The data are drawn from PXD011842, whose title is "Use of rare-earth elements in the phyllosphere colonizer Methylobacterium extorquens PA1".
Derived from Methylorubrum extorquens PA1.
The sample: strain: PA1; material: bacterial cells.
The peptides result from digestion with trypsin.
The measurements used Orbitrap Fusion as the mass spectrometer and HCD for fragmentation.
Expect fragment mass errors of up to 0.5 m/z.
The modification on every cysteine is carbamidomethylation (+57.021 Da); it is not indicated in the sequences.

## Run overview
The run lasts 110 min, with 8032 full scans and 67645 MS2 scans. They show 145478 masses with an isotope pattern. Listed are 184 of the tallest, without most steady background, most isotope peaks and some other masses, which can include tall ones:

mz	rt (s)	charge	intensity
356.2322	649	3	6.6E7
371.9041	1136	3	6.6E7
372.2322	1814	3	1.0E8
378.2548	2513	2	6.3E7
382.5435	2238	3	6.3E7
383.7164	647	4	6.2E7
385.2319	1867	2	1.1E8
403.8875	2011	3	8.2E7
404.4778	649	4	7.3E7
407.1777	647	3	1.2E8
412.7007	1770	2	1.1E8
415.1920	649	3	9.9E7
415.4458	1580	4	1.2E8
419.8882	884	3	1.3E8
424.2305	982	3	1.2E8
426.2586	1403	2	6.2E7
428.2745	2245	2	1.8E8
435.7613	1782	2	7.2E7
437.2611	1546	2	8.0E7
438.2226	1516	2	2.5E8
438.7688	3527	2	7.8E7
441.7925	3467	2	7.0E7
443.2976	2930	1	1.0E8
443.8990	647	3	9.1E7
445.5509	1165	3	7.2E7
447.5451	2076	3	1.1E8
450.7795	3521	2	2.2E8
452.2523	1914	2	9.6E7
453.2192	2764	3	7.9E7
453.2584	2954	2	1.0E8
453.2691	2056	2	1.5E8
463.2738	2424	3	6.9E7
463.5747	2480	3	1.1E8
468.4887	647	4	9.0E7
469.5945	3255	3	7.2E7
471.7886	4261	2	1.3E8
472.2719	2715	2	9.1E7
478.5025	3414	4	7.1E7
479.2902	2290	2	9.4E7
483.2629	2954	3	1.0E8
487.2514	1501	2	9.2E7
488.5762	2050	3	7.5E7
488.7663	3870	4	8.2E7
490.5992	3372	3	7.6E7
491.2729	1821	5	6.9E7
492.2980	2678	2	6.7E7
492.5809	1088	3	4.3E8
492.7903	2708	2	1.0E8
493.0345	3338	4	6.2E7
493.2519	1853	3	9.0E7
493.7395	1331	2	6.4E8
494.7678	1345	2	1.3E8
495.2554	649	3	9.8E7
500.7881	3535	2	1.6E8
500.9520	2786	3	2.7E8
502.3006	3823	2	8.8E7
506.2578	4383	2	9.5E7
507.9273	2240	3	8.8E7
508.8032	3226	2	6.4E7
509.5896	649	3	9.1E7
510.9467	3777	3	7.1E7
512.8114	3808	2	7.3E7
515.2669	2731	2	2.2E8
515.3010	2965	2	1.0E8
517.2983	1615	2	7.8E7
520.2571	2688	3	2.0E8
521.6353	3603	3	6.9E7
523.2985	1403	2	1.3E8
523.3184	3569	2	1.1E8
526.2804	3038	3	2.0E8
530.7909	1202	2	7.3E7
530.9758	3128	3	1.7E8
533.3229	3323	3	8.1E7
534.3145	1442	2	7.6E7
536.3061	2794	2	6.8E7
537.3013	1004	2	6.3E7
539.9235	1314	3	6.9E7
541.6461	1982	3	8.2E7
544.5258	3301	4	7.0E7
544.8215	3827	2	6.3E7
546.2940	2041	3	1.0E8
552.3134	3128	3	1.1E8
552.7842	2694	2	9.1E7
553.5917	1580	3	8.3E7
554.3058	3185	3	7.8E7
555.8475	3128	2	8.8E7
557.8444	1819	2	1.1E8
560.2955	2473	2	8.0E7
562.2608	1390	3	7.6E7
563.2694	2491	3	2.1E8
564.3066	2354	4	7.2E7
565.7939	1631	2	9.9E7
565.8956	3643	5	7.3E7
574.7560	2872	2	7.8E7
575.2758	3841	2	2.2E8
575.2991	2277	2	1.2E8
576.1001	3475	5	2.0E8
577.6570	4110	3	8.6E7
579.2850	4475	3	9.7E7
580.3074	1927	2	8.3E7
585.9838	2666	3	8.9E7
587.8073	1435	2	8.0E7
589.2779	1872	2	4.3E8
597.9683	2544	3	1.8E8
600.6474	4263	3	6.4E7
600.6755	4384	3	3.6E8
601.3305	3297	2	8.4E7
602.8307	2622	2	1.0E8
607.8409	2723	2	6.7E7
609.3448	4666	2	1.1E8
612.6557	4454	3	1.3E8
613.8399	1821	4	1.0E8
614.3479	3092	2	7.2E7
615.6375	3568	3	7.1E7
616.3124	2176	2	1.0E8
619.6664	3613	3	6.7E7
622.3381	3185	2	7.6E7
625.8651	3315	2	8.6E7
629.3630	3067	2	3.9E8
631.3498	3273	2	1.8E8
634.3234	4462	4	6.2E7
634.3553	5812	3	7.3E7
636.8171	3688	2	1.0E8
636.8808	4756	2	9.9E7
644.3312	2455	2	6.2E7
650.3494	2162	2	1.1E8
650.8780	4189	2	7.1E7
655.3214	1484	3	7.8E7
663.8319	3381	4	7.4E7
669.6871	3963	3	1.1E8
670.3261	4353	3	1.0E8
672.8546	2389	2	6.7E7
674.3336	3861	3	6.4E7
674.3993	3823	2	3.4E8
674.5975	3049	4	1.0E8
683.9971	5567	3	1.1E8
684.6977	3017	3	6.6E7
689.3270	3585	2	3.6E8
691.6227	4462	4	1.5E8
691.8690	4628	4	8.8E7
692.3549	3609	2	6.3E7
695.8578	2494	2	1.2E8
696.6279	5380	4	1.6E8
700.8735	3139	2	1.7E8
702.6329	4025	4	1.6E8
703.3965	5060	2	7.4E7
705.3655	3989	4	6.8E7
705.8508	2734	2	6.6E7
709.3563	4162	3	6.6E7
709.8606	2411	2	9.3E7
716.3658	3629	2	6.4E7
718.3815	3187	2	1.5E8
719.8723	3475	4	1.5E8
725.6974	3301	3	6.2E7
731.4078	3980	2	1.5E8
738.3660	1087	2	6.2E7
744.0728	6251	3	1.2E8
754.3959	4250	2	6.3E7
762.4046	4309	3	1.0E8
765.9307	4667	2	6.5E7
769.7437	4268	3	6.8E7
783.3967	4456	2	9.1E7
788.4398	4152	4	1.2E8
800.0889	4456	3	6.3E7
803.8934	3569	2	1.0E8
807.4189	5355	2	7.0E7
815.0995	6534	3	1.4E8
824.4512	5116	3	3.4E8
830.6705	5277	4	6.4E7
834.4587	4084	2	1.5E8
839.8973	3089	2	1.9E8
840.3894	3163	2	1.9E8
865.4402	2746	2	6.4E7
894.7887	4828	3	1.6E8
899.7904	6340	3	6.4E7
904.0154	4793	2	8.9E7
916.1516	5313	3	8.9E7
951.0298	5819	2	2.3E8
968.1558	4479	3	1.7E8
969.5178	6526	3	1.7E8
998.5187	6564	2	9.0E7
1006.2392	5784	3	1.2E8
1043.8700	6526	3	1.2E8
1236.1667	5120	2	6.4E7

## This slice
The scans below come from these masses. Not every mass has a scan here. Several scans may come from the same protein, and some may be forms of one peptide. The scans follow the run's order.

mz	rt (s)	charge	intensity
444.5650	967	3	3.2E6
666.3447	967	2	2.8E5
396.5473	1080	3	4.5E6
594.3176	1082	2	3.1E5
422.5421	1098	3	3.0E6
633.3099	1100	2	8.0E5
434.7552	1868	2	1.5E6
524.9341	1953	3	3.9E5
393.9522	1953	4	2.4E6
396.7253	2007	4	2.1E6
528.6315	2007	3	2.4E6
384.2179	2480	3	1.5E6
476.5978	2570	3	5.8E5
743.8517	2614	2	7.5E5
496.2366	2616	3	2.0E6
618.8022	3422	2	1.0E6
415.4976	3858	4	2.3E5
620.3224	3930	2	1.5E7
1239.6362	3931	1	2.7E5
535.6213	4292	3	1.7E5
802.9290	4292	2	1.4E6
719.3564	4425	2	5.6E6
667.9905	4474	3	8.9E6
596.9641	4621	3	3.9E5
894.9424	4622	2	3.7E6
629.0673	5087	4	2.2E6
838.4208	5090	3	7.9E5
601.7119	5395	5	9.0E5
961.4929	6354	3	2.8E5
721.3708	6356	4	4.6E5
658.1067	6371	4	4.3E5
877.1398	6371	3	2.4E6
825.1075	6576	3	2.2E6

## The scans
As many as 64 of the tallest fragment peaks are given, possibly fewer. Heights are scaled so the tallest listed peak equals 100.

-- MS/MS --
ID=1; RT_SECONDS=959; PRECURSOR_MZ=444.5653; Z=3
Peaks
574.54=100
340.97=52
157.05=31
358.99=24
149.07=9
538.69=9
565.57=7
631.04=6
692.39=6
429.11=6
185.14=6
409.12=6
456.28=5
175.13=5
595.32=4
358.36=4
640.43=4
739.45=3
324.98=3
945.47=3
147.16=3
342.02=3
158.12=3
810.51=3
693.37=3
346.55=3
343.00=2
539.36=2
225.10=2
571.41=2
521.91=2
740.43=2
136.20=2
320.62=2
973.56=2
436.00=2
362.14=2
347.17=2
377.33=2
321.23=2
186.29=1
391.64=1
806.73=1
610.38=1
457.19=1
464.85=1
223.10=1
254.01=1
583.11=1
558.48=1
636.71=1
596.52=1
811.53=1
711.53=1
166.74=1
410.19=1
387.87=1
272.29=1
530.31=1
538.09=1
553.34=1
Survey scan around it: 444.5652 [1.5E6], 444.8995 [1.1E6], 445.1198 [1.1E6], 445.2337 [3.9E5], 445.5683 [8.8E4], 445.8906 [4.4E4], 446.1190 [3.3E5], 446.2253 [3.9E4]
Candidate peptides:
1) AIANRNPGEAYR | 99%
Peak annotations:
mz,ion
574.54,y10^2
157.05,y1-H2O or a2
538.69,y9^2
631.04,y11^2
692.39,y6
185.14,b2
409.12,y3
175.13,y1
595.32,y5
640.43,b6
945.47,y8-NH3
693.37,y6 13C
596.52,y5 13C
410.19,y3 13C

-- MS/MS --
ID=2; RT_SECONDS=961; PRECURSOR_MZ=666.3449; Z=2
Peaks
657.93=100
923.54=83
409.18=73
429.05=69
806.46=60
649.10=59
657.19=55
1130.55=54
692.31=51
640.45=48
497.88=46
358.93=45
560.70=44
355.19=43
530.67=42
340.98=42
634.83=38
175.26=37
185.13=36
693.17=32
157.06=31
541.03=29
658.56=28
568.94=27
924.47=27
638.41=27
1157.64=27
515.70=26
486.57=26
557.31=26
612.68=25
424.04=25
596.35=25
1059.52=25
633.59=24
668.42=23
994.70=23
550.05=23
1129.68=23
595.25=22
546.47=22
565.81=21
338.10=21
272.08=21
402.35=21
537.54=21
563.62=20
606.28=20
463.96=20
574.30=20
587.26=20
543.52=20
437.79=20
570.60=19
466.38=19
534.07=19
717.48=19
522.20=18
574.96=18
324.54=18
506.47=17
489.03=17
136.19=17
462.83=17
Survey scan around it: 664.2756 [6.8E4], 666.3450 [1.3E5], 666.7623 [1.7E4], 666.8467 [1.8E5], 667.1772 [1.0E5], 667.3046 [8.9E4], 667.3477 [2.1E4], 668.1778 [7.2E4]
Same neutral mass as scan 1, at another charge and at about the same time. The peaks in common include that scan's b2, b6, y1, y3, y5, y6 and y10^2.
Candidate peptides:
1) AIANRNPGEAYR | 99%
Peak annotations:
mz,ion
923.54,b9
409.18,y3
806.46,y7
657.19,precursor-H2O^2
692.31,y6
640.45,b6
497.88,b10^2
175.26,y1
185.13,b2
157.06,a2 or y1-H2O
924.47,b9 13C
1157.64,b11
1059.52,y9-NH3
994.70,b10
1129.68,y10-H2O or a11
595.25,y5
338.10,y2
574.30,y10^2
136.19,immonium Y

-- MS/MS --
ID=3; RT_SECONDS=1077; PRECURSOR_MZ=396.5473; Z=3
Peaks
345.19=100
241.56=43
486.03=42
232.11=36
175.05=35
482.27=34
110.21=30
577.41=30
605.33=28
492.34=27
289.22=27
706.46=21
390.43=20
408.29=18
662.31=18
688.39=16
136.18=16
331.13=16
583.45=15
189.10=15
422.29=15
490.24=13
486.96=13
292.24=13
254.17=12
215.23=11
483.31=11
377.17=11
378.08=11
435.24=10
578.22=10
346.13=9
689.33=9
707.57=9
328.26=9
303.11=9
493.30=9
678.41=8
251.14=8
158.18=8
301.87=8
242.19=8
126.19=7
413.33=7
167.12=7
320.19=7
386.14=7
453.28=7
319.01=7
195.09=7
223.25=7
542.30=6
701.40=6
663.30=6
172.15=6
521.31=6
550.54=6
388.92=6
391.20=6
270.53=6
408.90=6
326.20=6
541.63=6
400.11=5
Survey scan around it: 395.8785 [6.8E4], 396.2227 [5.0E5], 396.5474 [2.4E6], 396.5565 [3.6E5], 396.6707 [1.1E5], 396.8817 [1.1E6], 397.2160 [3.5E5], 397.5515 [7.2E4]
Candidate peptides:
1) YRDGITHLGR | 99%
Peak annotations:
mz,ion
345.19,y3
241.56,y4^2
232.11,y2
175.05,y1
482.27,y4
110.21,immonium H
605.33,b5
492.34,b4
706.46,b6
136.18,immonium Y
583.45,y5
422.29,b7^2
292.24,y5^2 or a2
483.31,y4 13C
377.17,y7^2
435.24,b3
707.57,b6 13C
328.26,y3-NH3
303.11,b5^2 or b2-NH3
493.30,b4 13C
158.18,y1-NH3
320.19,b2

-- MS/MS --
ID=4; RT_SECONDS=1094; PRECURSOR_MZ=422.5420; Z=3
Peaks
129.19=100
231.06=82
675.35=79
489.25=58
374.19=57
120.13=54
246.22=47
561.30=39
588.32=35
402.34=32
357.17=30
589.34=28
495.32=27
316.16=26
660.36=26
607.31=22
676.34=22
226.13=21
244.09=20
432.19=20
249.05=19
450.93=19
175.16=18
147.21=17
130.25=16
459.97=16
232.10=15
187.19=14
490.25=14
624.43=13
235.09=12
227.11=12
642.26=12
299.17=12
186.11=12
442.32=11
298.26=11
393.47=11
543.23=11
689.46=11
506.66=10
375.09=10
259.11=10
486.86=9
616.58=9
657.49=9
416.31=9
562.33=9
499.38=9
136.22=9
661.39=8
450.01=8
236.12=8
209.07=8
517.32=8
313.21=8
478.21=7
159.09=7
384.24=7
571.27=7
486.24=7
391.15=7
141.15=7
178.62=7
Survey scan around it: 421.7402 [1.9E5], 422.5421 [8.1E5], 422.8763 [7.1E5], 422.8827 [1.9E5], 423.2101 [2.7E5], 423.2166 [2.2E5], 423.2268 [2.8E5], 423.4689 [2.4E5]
Candidate peptides:
1) EFADKSVDQAR | 99%
Peak annotations:
mz,ion
675.35,y6
489.25,y4
374.19,y3
120.13,immonium F
246.22,y2
588.32,y5
402.34,y7^2
357.17,y3-NH3
495.32,y9^2
676.34,y6 13C
175.16,y1
459.97,y8^2
490.25,y4 13C
375.09,y3 13C
259.11,b2-H2O
571.27,y5-NH3
486.24,y9-H2O^2

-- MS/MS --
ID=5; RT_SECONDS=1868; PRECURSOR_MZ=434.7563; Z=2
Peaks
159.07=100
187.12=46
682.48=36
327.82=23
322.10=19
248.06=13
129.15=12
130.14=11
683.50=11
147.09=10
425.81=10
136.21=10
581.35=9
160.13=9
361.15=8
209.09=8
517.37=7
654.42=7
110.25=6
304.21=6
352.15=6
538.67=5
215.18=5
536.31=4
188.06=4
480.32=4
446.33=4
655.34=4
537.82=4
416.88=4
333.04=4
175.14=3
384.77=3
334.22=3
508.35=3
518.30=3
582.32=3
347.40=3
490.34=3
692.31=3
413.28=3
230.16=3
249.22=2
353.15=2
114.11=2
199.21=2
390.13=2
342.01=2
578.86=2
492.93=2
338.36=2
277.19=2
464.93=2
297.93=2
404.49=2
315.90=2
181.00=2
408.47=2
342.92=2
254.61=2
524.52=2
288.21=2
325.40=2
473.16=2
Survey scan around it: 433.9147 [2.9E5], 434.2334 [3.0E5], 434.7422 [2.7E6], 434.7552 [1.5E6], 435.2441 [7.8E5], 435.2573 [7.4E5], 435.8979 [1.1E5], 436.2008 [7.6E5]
Candidate peptides:
1) TLHALWK | 95%
Peak annotations:
mz,ion
159.07,immonium W
187.12,a2
327.82,y5^2
129.15,y1-H2O
147.09,y1
425.81,precursor-H2O^2
517.37,y4
654.42,y5
352.15,b3
215.18,b2
536.31,b5
446.33,y3
508.35,a5

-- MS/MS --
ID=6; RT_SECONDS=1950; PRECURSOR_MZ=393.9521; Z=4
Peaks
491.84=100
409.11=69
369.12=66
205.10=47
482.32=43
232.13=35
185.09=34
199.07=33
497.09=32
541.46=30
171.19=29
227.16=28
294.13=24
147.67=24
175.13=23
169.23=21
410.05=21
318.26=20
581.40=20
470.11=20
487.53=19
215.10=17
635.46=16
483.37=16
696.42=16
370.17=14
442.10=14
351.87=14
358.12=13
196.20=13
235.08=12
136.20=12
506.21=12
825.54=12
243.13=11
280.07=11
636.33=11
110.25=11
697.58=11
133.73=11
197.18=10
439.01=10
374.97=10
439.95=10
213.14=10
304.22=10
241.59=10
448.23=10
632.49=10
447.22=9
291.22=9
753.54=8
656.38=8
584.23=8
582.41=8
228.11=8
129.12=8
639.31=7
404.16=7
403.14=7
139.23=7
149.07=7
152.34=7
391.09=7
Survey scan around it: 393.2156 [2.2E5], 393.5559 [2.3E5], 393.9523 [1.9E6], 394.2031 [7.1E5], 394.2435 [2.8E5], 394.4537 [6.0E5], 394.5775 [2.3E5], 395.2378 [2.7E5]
Candidate peptides:
1) RHDPELEDVLHGR | 99%
Peak annotations:
mz,ion
409.11,b3
369.12,y3
205.10,b3^2
482.32,y4
232.13,y2
185.09,y3^2
497.09,b8^2
294.13,b2
147.67,b2^2
175.13,y1
410.05,b3 13C
318.26,b5^2
581.40,y5
470.11,y8^2
215.10,y2-NH3
483.37,y4 13C
696.42,y6
370.17,y3 13C
506.21,b4
825.54,y7
374.97,b6^2
291.22,y5^2
582.41,y5 13C
129.12,a1
404.16,y7-H2O^2
391.09,b3-H2O

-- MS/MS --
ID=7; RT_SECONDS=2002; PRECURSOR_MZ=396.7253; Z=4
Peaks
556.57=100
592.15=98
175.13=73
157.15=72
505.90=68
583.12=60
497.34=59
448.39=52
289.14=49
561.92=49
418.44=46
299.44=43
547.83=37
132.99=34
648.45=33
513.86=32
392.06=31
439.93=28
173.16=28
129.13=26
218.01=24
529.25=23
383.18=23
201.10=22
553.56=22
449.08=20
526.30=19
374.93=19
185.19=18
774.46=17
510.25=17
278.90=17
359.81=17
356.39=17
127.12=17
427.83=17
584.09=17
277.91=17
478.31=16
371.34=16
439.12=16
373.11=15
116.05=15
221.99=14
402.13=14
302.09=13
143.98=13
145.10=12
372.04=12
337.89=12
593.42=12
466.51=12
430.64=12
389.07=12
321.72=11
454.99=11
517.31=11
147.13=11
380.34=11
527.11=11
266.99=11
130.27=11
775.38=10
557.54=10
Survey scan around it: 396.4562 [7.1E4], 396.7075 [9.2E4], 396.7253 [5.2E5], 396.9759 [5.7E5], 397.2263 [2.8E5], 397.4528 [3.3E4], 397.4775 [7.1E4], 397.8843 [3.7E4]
Candidate peptides:
1) CGALATDIVRPVRR | 99%
Peak annotations:
mz,ion
556.57,y9^2
592.15,y10^2
175.13,y1
157.15,y1-H2O
505.90,y8^2
448.39,y7^2
289.14,b3
299.44,y7^3
132.99,a1
648.45,y11^2
218.01,b2
529.25,b10^2
402.13,b4

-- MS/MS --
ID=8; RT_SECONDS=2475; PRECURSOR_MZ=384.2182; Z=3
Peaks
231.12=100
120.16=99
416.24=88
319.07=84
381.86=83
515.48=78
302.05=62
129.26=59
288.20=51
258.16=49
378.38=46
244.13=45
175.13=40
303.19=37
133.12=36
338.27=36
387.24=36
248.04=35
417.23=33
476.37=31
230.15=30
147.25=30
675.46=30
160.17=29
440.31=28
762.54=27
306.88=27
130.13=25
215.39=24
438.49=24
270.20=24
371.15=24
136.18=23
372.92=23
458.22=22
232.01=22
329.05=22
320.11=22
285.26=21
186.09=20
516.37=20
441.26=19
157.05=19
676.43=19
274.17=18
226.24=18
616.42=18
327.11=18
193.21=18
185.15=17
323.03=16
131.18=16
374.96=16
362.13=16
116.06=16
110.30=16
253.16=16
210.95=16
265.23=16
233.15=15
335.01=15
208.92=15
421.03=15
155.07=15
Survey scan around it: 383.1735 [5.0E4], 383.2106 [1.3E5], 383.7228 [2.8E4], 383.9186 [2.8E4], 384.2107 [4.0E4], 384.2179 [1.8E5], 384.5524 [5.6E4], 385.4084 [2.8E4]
Candidate peptides:
1) QFLSCVLRK | 99%
Peak annotations:
mz,ion
120.16,immonium F
416.24,y3
319.07,b5^2
381.86,y6^2
515.48,y4
129.26,y1-H2O
258.16,y4^2 or b2-H2O
378.38,precursor-H2O^3
338.27,y5^2
248.04,a2
417.23,y3 13C
476.37,b4
147.25,y1
675.46,y5
762.54,y6
438.49,y7^2
285.26,y2-H2O
516.37,y4 13C
208.92,y3^2

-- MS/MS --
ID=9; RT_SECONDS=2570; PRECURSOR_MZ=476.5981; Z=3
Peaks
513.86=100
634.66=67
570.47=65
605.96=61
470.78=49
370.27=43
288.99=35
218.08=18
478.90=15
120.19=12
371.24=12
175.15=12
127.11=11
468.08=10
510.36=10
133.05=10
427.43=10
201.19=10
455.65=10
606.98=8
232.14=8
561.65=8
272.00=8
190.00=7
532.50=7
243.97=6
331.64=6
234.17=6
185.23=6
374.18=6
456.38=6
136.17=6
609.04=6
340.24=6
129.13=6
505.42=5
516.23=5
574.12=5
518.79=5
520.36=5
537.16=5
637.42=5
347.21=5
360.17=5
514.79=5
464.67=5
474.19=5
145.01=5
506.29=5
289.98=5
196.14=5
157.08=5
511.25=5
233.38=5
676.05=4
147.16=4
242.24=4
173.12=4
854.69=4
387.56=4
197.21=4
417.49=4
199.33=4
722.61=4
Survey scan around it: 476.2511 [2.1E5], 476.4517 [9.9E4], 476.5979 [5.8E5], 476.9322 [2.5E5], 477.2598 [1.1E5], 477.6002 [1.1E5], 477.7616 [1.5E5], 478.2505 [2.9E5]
Relative to scan 7, this peptide measures about 156.10 Da lighter. The peaks in common include that scan's b2, b3 and y1. Shifted by that mass, divided by the ion's charge: scan 7's y7^2 to 370.27 (y6^2 here), y10^2 to 513.86 (y9^2 here), y11^2 to 570.47 (y10^2 here).
Candidate peptides:
1) CGALATDIVRPVR | 99%
Peak annotations:
mz,ion
513.86,y9^2
634.66,y12^2
570.47,y10^2
605.96,y11^2
470.78,precursor-H2O^3
370.27,y6^2
288.99,b3
218.08,b2
175.15,y1
510.36,y4-NH3
133.05,a1
190.00,a2
511.25,y4-NH3 13C

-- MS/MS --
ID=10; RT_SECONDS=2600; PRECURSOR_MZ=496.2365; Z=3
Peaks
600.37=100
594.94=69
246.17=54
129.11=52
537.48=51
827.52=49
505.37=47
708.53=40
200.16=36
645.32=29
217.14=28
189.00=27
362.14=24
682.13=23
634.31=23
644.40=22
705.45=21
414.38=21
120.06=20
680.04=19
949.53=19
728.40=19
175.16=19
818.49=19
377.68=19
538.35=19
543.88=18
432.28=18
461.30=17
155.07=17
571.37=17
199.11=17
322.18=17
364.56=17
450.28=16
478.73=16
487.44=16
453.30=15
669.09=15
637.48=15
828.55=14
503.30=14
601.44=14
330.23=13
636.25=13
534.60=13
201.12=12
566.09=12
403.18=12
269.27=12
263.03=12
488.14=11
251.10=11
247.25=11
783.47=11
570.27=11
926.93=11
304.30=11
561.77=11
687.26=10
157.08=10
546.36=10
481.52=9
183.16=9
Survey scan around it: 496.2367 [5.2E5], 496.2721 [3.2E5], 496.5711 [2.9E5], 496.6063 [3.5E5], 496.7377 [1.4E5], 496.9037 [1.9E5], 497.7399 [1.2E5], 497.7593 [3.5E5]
Candidate peptides:
1) SELAHMLAESGDAR | 99%
Peak annotations:
mz,ion
246.17,y2
505.37,y5
217.14,b2
634.31,y6
705.45,y7
949.53,y9
175.16,y1
818.49,y8
543.88,y10^2
199.11,b2-H2O
330.23,b3

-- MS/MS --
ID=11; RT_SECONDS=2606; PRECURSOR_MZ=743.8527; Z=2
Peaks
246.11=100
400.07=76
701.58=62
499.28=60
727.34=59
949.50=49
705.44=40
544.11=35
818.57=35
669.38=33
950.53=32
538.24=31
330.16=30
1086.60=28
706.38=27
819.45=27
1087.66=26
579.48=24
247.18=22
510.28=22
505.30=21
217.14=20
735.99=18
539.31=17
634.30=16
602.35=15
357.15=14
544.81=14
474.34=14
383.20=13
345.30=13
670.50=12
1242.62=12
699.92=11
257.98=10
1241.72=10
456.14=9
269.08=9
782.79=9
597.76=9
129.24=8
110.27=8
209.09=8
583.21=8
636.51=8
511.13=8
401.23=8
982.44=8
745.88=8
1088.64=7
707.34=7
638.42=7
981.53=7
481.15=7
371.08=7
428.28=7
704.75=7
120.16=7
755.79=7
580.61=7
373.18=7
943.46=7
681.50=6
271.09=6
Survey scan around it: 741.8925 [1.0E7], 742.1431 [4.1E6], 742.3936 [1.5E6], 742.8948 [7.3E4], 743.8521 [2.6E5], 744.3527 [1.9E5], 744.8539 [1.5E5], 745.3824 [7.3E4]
Same neutral mass as scan 10, at another charge and at about the same time. Recurring here: scan 10's b3, y2, y5, y6, y7, y8, y9 and y10^2.
Candidate peptides:
1) SELAHMLAESGDAR | 99%
Peak annotations:
mz,ion
246.11,y2
949.50,y9
705.44,y7
544.11,y10^2
818.57,y8
669.38,b6
950.53,y9 13C
538.24,b5
330.16,b3
1086.60,y10
579.48,y11^2
510.28,a5
505.30,y5
217.14,b2
634.30,y6
383.20,b4-H2O
670.50,b6 13C
1241.72,b12
110.27,immonium H
982.44,b9
373.18,a4

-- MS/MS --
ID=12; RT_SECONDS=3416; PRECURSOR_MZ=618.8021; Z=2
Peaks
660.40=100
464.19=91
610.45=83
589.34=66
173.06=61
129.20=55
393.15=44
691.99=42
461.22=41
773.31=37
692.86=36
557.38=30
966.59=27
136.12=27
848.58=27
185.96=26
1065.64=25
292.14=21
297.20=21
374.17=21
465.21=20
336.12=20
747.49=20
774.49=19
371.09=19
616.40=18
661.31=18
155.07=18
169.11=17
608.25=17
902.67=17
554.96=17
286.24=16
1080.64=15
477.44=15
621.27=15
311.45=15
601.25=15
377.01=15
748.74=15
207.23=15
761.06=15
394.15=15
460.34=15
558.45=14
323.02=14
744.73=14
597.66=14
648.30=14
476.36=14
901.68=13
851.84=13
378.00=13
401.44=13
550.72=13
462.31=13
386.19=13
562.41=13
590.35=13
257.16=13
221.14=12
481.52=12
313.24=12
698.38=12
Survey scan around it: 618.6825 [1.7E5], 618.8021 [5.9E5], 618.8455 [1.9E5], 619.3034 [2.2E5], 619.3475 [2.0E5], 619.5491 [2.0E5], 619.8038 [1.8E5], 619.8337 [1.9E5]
Candidate peptides:
1) [Carbamyl]-EYGALAQSAAGR | 90%
Peak annotations:
mz,ion
660.40,y7
464.19,b4
589.34,y6
173.06,b1
393.15,b3
461.22,y5
773.31,y8
136.12,immonium Y
374.17,y4
465.21,b4 13C
336.12,b2
774.49,y8 13C
661.31,y7 13C
394.15,b3 13C
648.30,b6
462.31,y5 13C
590.35,y6 13C

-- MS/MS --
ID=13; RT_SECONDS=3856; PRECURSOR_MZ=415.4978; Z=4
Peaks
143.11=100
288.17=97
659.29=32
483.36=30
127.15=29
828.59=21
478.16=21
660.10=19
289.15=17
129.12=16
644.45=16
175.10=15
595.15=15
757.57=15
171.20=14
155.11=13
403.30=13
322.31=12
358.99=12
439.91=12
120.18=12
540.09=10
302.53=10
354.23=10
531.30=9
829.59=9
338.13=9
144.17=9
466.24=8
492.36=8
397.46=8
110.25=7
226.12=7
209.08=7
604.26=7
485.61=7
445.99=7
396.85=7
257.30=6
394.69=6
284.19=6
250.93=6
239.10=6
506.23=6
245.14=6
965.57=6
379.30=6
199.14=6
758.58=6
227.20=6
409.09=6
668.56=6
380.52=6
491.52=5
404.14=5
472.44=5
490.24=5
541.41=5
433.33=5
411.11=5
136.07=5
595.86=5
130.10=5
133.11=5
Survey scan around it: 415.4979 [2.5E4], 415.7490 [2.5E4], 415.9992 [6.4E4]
Candidate peptides:
1) GIGPQQIHALLKDLR | 99%
Peak annotations:
mz,ion
143.11,a2
288.17,y2
659.29,y11-H2O^2 or y11-NH3^2
483.36,y8^2
828.59,y7
478.16,y12^3
644.45,y5
175.10,y1
595.15,y10-H2O^2
757.57,y6
171.20,b2
403.30,y3
540.09,y9^2
531.30,y4
829.59,y7 13C
110.25,immonium H
965.57,y8
379.30,y6^2
758.58,y6 13C

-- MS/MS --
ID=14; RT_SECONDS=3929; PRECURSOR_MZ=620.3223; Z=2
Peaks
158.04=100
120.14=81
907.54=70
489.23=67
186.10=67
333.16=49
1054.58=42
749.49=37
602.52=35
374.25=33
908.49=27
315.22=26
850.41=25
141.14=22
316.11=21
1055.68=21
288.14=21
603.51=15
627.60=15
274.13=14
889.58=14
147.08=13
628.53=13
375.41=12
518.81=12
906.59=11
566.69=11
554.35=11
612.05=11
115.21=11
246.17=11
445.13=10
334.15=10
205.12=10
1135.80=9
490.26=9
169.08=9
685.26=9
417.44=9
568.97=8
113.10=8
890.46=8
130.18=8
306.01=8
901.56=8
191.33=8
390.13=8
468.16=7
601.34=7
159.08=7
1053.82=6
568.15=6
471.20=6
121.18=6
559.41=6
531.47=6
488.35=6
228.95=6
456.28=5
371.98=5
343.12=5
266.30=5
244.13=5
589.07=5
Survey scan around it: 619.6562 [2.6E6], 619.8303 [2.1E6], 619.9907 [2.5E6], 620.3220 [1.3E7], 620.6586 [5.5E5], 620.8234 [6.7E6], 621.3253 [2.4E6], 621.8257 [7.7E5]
Candidate peptides:
1) NAFGTFLN[Deamidated]GAVK | 98%
Peak annotations:
mz,ion
158.04,a2
120.14,immonium F
907.54,y9
489.23,y5
186.10,b2
333.16,b3
1054.58,y10
749.49,y7
602.52,y6
374.25,y4
908.49,y9 13C
315.22,b3-H2O
850.41,y8
1055.68,y10 13C
603.51,y6 13C
889.58,y9-H2O
147.08,y1
518.81,y10-H2O^2
554.35,y11-H2O^2
246.17,y2
490.26,y5 13C
169.08,b2-NH3
130.18,y1-NH3
390.13,b4
471.20,y5-H2O

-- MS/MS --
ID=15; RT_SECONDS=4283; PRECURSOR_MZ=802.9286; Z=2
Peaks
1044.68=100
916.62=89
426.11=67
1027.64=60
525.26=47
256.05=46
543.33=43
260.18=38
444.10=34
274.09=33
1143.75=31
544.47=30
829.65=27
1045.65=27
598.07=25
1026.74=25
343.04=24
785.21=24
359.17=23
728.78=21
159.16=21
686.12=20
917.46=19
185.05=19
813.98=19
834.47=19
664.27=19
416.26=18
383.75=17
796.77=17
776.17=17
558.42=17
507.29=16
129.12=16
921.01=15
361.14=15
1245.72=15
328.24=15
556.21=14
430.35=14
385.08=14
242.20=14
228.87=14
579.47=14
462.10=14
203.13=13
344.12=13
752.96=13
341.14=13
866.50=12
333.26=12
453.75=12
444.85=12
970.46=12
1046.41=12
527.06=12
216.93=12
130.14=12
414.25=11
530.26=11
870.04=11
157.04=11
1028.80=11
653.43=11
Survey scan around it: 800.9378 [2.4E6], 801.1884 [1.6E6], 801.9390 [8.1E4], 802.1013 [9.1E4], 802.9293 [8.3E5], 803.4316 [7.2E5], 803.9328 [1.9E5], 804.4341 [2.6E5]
Candidate peptides:
1) N[Deamidated]SASTVQSTLNAAVLK | 98%
Peak annotations:
mz,ion
1044.68,y10
916.62,y9
1027.64,y10-NH3
256.05,b3-H2O
543.33,b6-H2O
260.18,y2
444.10,b5-H2O
274.09,b3
1143.75,y11
829.65,y8
1045.65,y10 13C
1026.74,y10-H2O
359.17,y3
728.78,y7
917.46,y9 13C
185.05,b2-H2O
129.12,y1-H2O
361.14,b4
430.35,y4
242.20,y2-H2O
462.10,b5
203.13,b2
333.26,a4
1028.80,y10-NH3 13C

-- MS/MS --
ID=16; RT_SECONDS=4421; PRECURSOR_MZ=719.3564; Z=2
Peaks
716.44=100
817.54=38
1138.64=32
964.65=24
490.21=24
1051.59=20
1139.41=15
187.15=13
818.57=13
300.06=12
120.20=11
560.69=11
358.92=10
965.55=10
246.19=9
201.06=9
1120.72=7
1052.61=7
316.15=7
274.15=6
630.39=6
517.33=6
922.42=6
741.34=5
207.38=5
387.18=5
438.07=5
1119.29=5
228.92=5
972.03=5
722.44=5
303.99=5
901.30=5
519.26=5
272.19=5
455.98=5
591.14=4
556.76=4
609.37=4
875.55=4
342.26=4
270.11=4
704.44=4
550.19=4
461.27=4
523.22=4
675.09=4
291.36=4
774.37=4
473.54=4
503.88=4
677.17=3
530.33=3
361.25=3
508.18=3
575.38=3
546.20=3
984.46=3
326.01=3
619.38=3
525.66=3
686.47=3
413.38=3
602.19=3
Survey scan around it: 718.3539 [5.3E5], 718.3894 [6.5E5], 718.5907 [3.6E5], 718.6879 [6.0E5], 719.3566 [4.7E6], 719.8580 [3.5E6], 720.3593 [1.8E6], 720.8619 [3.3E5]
Candidate peptides:
1) ADISSFTPEMLAR | 99%
Peak annotations:
mz,ion
716.44,y6
817.54,y7
1138.64,y10
964.65,y8
490.21,y4
1051.59,y9
187.15,b2
818.57,y7 13C
300.06,b3
120.20,immonium F
358.92,y6^2
965.55,y8 13C
246.19,y2
1052.61,y9 13C
387.18,b4
722.44,b7
272.19,a3
342.26,y3-NH3
704.44,b7-H2O
619.38,y5

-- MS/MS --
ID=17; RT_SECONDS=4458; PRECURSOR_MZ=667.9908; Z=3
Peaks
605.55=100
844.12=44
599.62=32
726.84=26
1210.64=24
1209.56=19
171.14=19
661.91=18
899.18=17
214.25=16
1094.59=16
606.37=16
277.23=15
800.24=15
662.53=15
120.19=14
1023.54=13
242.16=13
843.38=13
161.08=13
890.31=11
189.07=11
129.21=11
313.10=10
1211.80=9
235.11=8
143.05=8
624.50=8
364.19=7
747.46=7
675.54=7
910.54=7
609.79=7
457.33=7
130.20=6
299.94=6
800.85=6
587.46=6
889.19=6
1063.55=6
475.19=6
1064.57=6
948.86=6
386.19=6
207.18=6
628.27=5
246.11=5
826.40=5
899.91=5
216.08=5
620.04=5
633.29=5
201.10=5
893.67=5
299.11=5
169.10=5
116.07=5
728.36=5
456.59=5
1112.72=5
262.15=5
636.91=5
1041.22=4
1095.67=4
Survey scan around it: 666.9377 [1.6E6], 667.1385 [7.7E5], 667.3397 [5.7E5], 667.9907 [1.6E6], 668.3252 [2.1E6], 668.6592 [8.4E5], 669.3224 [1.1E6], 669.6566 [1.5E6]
Candidate peptides:
1) STQSFEIPAEFREFADK | 99%
Peak annotations:
mz,ion
605.55,y10^2 or y15^3
599.62,y15-H2O^3
726.84,y12^2
1209.56,y10
171.14,b2-H2O
661.91,y11^2
1094.59,y9-H2O
800.24,y13^2
120.19,immonium F
1023.54,y8-H2O
843.38,y14^2
161.08,a2
890.31,b8
189.07,b2
129.21,y1-H2O
747.46,y6-H2O
386.19,b4-H2O
299.11,b3-H2O
262.15,y2
1095.67,y9-H2O 13C

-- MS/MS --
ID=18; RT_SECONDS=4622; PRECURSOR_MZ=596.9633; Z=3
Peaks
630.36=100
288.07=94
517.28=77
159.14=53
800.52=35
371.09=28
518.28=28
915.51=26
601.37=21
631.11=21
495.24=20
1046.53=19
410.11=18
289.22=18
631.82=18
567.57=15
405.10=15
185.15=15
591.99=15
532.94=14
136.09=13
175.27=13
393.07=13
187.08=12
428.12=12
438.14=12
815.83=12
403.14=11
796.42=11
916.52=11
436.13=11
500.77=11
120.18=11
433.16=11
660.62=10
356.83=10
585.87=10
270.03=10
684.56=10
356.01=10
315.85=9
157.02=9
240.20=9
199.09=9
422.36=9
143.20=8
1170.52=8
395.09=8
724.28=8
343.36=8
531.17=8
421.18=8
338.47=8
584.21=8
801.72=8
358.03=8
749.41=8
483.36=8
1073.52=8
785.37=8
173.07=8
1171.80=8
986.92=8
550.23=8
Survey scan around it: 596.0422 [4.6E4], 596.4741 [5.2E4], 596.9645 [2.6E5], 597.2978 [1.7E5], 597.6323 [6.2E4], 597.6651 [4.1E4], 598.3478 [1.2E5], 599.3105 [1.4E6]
Candidate peptides:
1) SVGPDYPSADGLINDLR | 99%
Peak annotations:
mz,ion
630.36,y5
288.07,y2
517.28,y4
159.14,a2
800.52,y7
518.28,y4 13C
915.51,y8
601.37,b6-H2O
495.24,b10^2
1046.53,b11
136.09,immonium Y
175.27,y1
187.08,b2
438.14,b5-H2O or b9^2
403.14,y3
916.52,y8 13C
585.87,y11^2
315.85,y5^2
1170.52,y11
1073.52,y10
785.37,b8-H2O

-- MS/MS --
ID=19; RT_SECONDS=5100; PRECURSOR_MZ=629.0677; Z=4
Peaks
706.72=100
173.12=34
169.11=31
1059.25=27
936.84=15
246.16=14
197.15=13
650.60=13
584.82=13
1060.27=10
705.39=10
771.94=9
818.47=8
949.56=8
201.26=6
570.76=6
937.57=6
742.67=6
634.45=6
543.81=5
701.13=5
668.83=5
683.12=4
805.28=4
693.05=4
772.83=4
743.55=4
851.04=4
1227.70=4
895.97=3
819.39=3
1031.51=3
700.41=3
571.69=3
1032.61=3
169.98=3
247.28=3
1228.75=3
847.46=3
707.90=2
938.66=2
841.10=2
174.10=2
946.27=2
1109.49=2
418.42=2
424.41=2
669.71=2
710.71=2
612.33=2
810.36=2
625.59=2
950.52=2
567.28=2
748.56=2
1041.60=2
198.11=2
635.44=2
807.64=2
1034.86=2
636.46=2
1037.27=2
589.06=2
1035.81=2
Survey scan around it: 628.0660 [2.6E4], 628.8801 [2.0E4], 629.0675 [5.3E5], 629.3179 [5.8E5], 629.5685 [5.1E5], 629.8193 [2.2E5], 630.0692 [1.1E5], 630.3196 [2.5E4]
Relative to scan 11, the neutral mass is about 1026.55 Da heavier. The peaks in common include that scan's y2, y6, y7, y8, y9 and y10^2.
Candidate peptides:
1) SLPVPETFRSELAHMLAESGDAR | 99%
Peak annotations:
mz,ion
706.72,y19^3
173.12,a2
1059.25,y19^2
246.16,y2
705.39,y7
771.94,y21^3
818.47,y8
949.56,y9
201.26,b2
634.45,y6
543.81,y10^2
819.39,y8 13C
700.41,y13^2
946.27,y17^2
950.52,y9 13C
635.44,y6 13C

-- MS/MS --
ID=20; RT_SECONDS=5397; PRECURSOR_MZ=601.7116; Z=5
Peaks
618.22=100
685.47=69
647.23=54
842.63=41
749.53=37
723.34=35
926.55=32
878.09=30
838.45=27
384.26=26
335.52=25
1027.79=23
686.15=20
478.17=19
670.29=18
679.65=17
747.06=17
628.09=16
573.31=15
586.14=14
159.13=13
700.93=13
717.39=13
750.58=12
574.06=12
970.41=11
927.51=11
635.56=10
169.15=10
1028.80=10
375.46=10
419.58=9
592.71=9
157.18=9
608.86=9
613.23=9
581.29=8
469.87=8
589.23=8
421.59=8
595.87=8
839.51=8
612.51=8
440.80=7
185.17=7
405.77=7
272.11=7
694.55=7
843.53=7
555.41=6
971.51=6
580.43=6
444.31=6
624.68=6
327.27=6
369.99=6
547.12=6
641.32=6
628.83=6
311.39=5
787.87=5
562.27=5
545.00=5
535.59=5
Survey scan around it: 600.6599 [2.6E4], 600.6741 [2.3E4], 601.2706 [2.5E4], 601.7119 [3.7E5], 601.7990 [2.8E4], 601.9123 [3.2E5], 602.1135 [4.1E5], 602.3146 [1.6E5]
Candidate peptides:
1) N[Deamidated]GDREPPALDSPAWKDWLLTELARPR | 95%
Peak annotations:
mz,ion
618.22,y15^3
685.47,y17^3 or y11^2
647.23,y16^3
842.63,y7 or y13^2
749.53,y12^2 or b7-H2O
723.34,y18^3
926.55,y15^2
878.09,y14^2
838.45,b8
384.26,b7^2
1027.79,y17^2
670.29,b6
747.06,y19^3
628.09,y10^2
573.31,b5
159.13,immonium W
970.41,y16^2
157.18,y1-H2O
839.51,b8 13C
612.51,y5
272.11,y2
555.41,b5-H2O
444.31,b4
562.27,y13^3

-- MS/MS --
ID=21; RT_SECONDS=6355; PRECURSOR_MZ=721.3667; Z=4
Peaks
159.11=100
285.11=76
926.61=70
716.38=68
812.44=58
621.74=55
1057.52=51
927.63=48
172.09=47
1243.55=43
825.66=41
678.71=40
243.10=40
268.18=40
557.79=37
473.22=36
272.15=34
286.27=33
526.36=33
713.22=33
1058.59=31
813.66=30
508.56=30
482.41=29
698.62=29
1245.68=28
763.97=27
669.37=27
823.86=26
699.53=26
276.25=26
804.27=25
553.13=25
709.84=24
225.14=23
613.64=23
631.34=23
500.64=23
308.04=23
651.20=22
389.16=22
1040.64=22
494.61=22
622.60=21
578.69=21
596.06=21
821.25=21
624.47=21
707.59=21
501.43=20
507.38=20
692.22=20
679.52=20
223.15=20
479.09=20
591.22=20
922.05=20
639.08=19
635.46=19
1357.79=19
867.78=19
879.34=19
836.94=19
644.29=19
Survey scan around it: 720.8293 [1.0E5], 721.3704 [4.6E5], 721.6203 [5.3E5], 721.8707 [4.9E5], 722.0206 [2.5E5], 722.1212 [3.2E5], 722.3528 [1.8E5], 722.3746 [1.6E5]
Candidate peptides:
1) NGLMNELRDQIELIWMTGELHLEK | 99%
Peak annotations:
mz,ion
159.11,immonium W
285.11,b3
926.61,y8
1057.52,y9
927.63,y8 13C
172.09,b2
1243.55,y10
825.66,y7
268.18,b3-NH3
526.36,y4
1058.59,y9 13C
763.97,b13^2
276.25,y2
631.34,a6
389.16,y3
707.59,b12^2

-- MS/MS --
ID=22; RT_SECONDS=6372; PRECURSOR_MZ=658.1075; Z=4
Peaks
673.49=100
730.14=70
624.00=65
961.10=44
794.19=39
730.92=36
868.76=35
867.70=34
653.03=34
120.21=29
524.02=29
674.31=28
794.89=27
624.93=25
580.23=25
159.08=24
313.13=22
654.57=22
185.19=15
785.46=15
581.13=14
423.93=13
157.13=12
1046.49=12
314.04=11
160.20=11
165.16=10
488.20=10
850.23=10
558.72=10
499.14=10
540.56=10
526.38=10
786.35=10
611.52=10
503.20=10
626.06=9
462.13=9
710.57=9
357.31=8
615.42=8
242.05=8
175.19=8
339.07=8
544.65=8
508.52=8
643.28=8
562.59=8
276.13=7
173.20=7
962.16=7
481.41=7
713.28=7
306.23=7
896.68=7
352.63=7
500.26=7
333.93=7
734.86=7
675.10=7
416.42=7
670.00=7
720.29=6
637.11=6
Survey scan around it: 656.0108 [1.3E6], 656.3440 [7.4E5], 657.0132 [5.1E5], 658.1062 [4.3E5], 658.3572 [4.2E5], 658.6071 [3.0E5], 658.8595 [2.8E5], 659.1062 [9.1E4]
Candidate peptides:
1) ALQVQGIWFQLVSIAEQNAAMRR | 99%
Peak annotations:
mz,ion
673.49,y12^2
730.14,y13^2
624.00,y11^2
794.19,y14^2
867.70,y15^2
120.21,immonium F
580.23,b6-NH3 or y10^2
159.08,immonium W
313.13,b3
185.19,b2
423.93,y7^2
1046.49,y9
488.20,y8^2
462.13,y3
710.57,b7
175.19,y1
643.28,b11^2
896.68,b8
416.42,y11^3

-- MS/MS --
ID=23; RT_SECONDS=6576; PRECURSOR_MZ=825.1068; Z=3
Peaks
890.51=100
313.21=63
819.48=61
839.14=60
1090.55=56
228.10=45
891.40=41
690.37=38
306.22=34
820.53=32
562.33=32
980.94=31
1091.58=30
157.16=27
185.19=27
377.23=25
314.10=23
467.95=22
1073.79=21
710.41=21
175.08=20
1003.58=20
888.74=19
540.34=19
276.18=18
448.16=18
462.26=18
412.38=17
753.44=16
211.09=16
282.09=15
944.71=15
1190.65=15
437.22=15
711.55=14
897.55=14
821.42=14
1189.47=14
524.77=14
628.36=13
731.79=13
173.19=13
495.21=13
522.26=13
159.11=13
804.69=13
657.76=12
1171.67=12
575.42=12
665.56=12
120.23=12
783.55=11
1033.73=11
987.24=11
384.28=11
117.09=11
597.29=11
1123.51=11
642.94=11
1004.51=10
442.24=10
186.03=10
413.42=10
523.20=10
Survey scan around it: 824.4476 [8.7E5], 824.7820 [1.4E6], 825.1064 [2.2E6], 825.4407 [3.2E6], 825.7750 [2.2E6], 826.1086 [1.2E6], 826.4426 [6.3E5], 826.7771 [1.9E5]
Relative to scan 22, the neutral mass is about 156.10 Da lighter. Shared peaks include that scan's b2, b3, b7 and y1. Shifted by that mass: that scan's y3 to 306.22 (y2 here), y9 to 890.51 (y8 here).
Candidate peptides:
1) ALQVQGIWFQLVSIAEQNAAMR | 99%
Peak annotations:
mz,ion
890.51,y8
313.21,b3
1090.55,y10
891.40,y8 13C
690.37,y6
306.22,y2
562.33,y5
1091.58,y10 13C
157.16,a2 or y1-H2O
185.19,b2
377.23,y3
710.41,b7
175.08,y1
1003.58,y9
540.34,b5
448.16,y4
412.38,b4
522.26,b5-H2O or b9^2
159.11,immonium W
1171.67,b10
120.23,immonium F
783.55,b14-H2O^2
384.28,a4
597.29,b6
642.94,b11^2 or y12-H2O^2
1004.51,y9 13C

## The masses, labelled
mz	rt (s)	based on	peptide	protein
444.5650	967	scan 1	AIANRNPGEAYR	ppc
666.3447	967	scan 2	AIANRNPGEAYR	ppc
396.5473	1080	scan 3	YRDGITHLGR	ppc
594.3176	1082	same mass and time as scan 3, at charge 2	YRDGITHLGR	ppc
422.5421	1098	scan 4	EFADKSVDQAR	Phasin (A0AAX3WLM2)
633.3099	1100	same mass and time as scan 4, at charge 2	EFADKSVDQAR	Phasin (A0AAX3WLM2)
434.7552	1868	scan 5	TLHALWK	ppc
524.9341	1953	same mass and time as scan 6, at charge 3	RHDPELEDVLHGR	ppc
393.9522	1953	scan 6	RHDPELEDVLHGR	ppc
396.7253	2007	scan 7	CGALATDIVRPVRR	ppc
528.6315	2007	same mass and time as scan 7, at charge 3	CGALATDIVRPVRR	ppc
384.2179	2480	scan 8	QFLSCVLRK	ppc
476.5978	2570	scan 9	CGALATDIVRPVR	ppc
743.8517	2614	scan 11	SELAHMLAESGDAR	ppc
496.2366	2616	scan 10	SELAHMLAESGDAR	ppc
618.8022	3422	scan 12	[Carbamyl]-EYGALAQSAAGR	Phasin (A0AAX3WLM2)
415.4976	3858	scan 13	GIGPQQIHALLKDLR	ppc
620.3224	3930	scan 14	NAFGTFLN[Deamidated]GAVK	Phasin (A0AAX3WLM2)
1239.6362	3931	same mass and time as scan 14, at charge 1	NAFGTFLN[Deamidated]GAVK	Phasin (A0AAX3WLM2)
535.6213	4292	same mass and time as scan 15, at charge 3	N[Deamidated]SASTVQSTLNAAVLK	Phasin (A0AAX3WLM2)
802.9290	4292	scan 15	N[Deamidated]SASTVQSTLNAAVLK	Phasin (A0AAX3WLM2)
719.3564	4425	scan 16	ADISSFTPEMLAR	ppc
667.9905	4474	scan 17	STQSFEIPAEFREFADK	Phasin (A0AAX3WLM2)
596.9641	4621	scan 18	SVGPDYPSADGLINDLR	ppc
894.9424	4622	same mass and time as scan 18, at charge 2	SVGPDYPSADGLINDLR	ppc
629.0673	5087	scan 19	SLPVPETFRSELAHMLAESGDAR	ppc
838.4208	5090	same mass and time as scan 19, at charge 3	SLPVPETFRSELAHMLAESGDAR	ppc
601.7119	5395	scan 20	N[Deamidated]GDREPPALDSPAWKDWLLTELARPR	ppc
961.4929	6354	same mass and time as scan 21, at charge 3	NGLMNELRDQIELIWMTGELHLEK	ppc
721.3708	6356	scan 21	NGLMNELRDQIELIWMTGELHLEK	ppc
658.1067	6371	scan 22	ALQVQGIWFQLVSIAEQNAAMRR	ppc
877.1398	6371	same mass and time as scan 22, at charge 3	ALQVQGIWFQLVSIAEQNAAMRR	ppc
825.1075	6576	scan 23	ALQVQGIWFQLVSIAEQNAAMR	ppc

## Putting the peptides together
- Scans 1, 2, 3, 5, 6, 7, 8, 9, 10, 11, 13, 16, 18, 19, 20, 21, 22 and 23: 16 peptides of Phosphoenolpyruvate carboxylase (ppc, A0A1S1P929, Methylorubrum extorquens). These scans cover residues 44-92, 120-134, 176-199, 283-292, 300-343, 356-372, 383-396, 420-426 and 429-454 of its 922 residues.
- Scans 4, 12, 14, 15 and 17: 5 peptides of Phasin (KEC54_12575, A0AAX3WLM2, Methylorubrum extorquens). These scans cover residues 2-36, 43-58 and 107-118 of its 118 residues.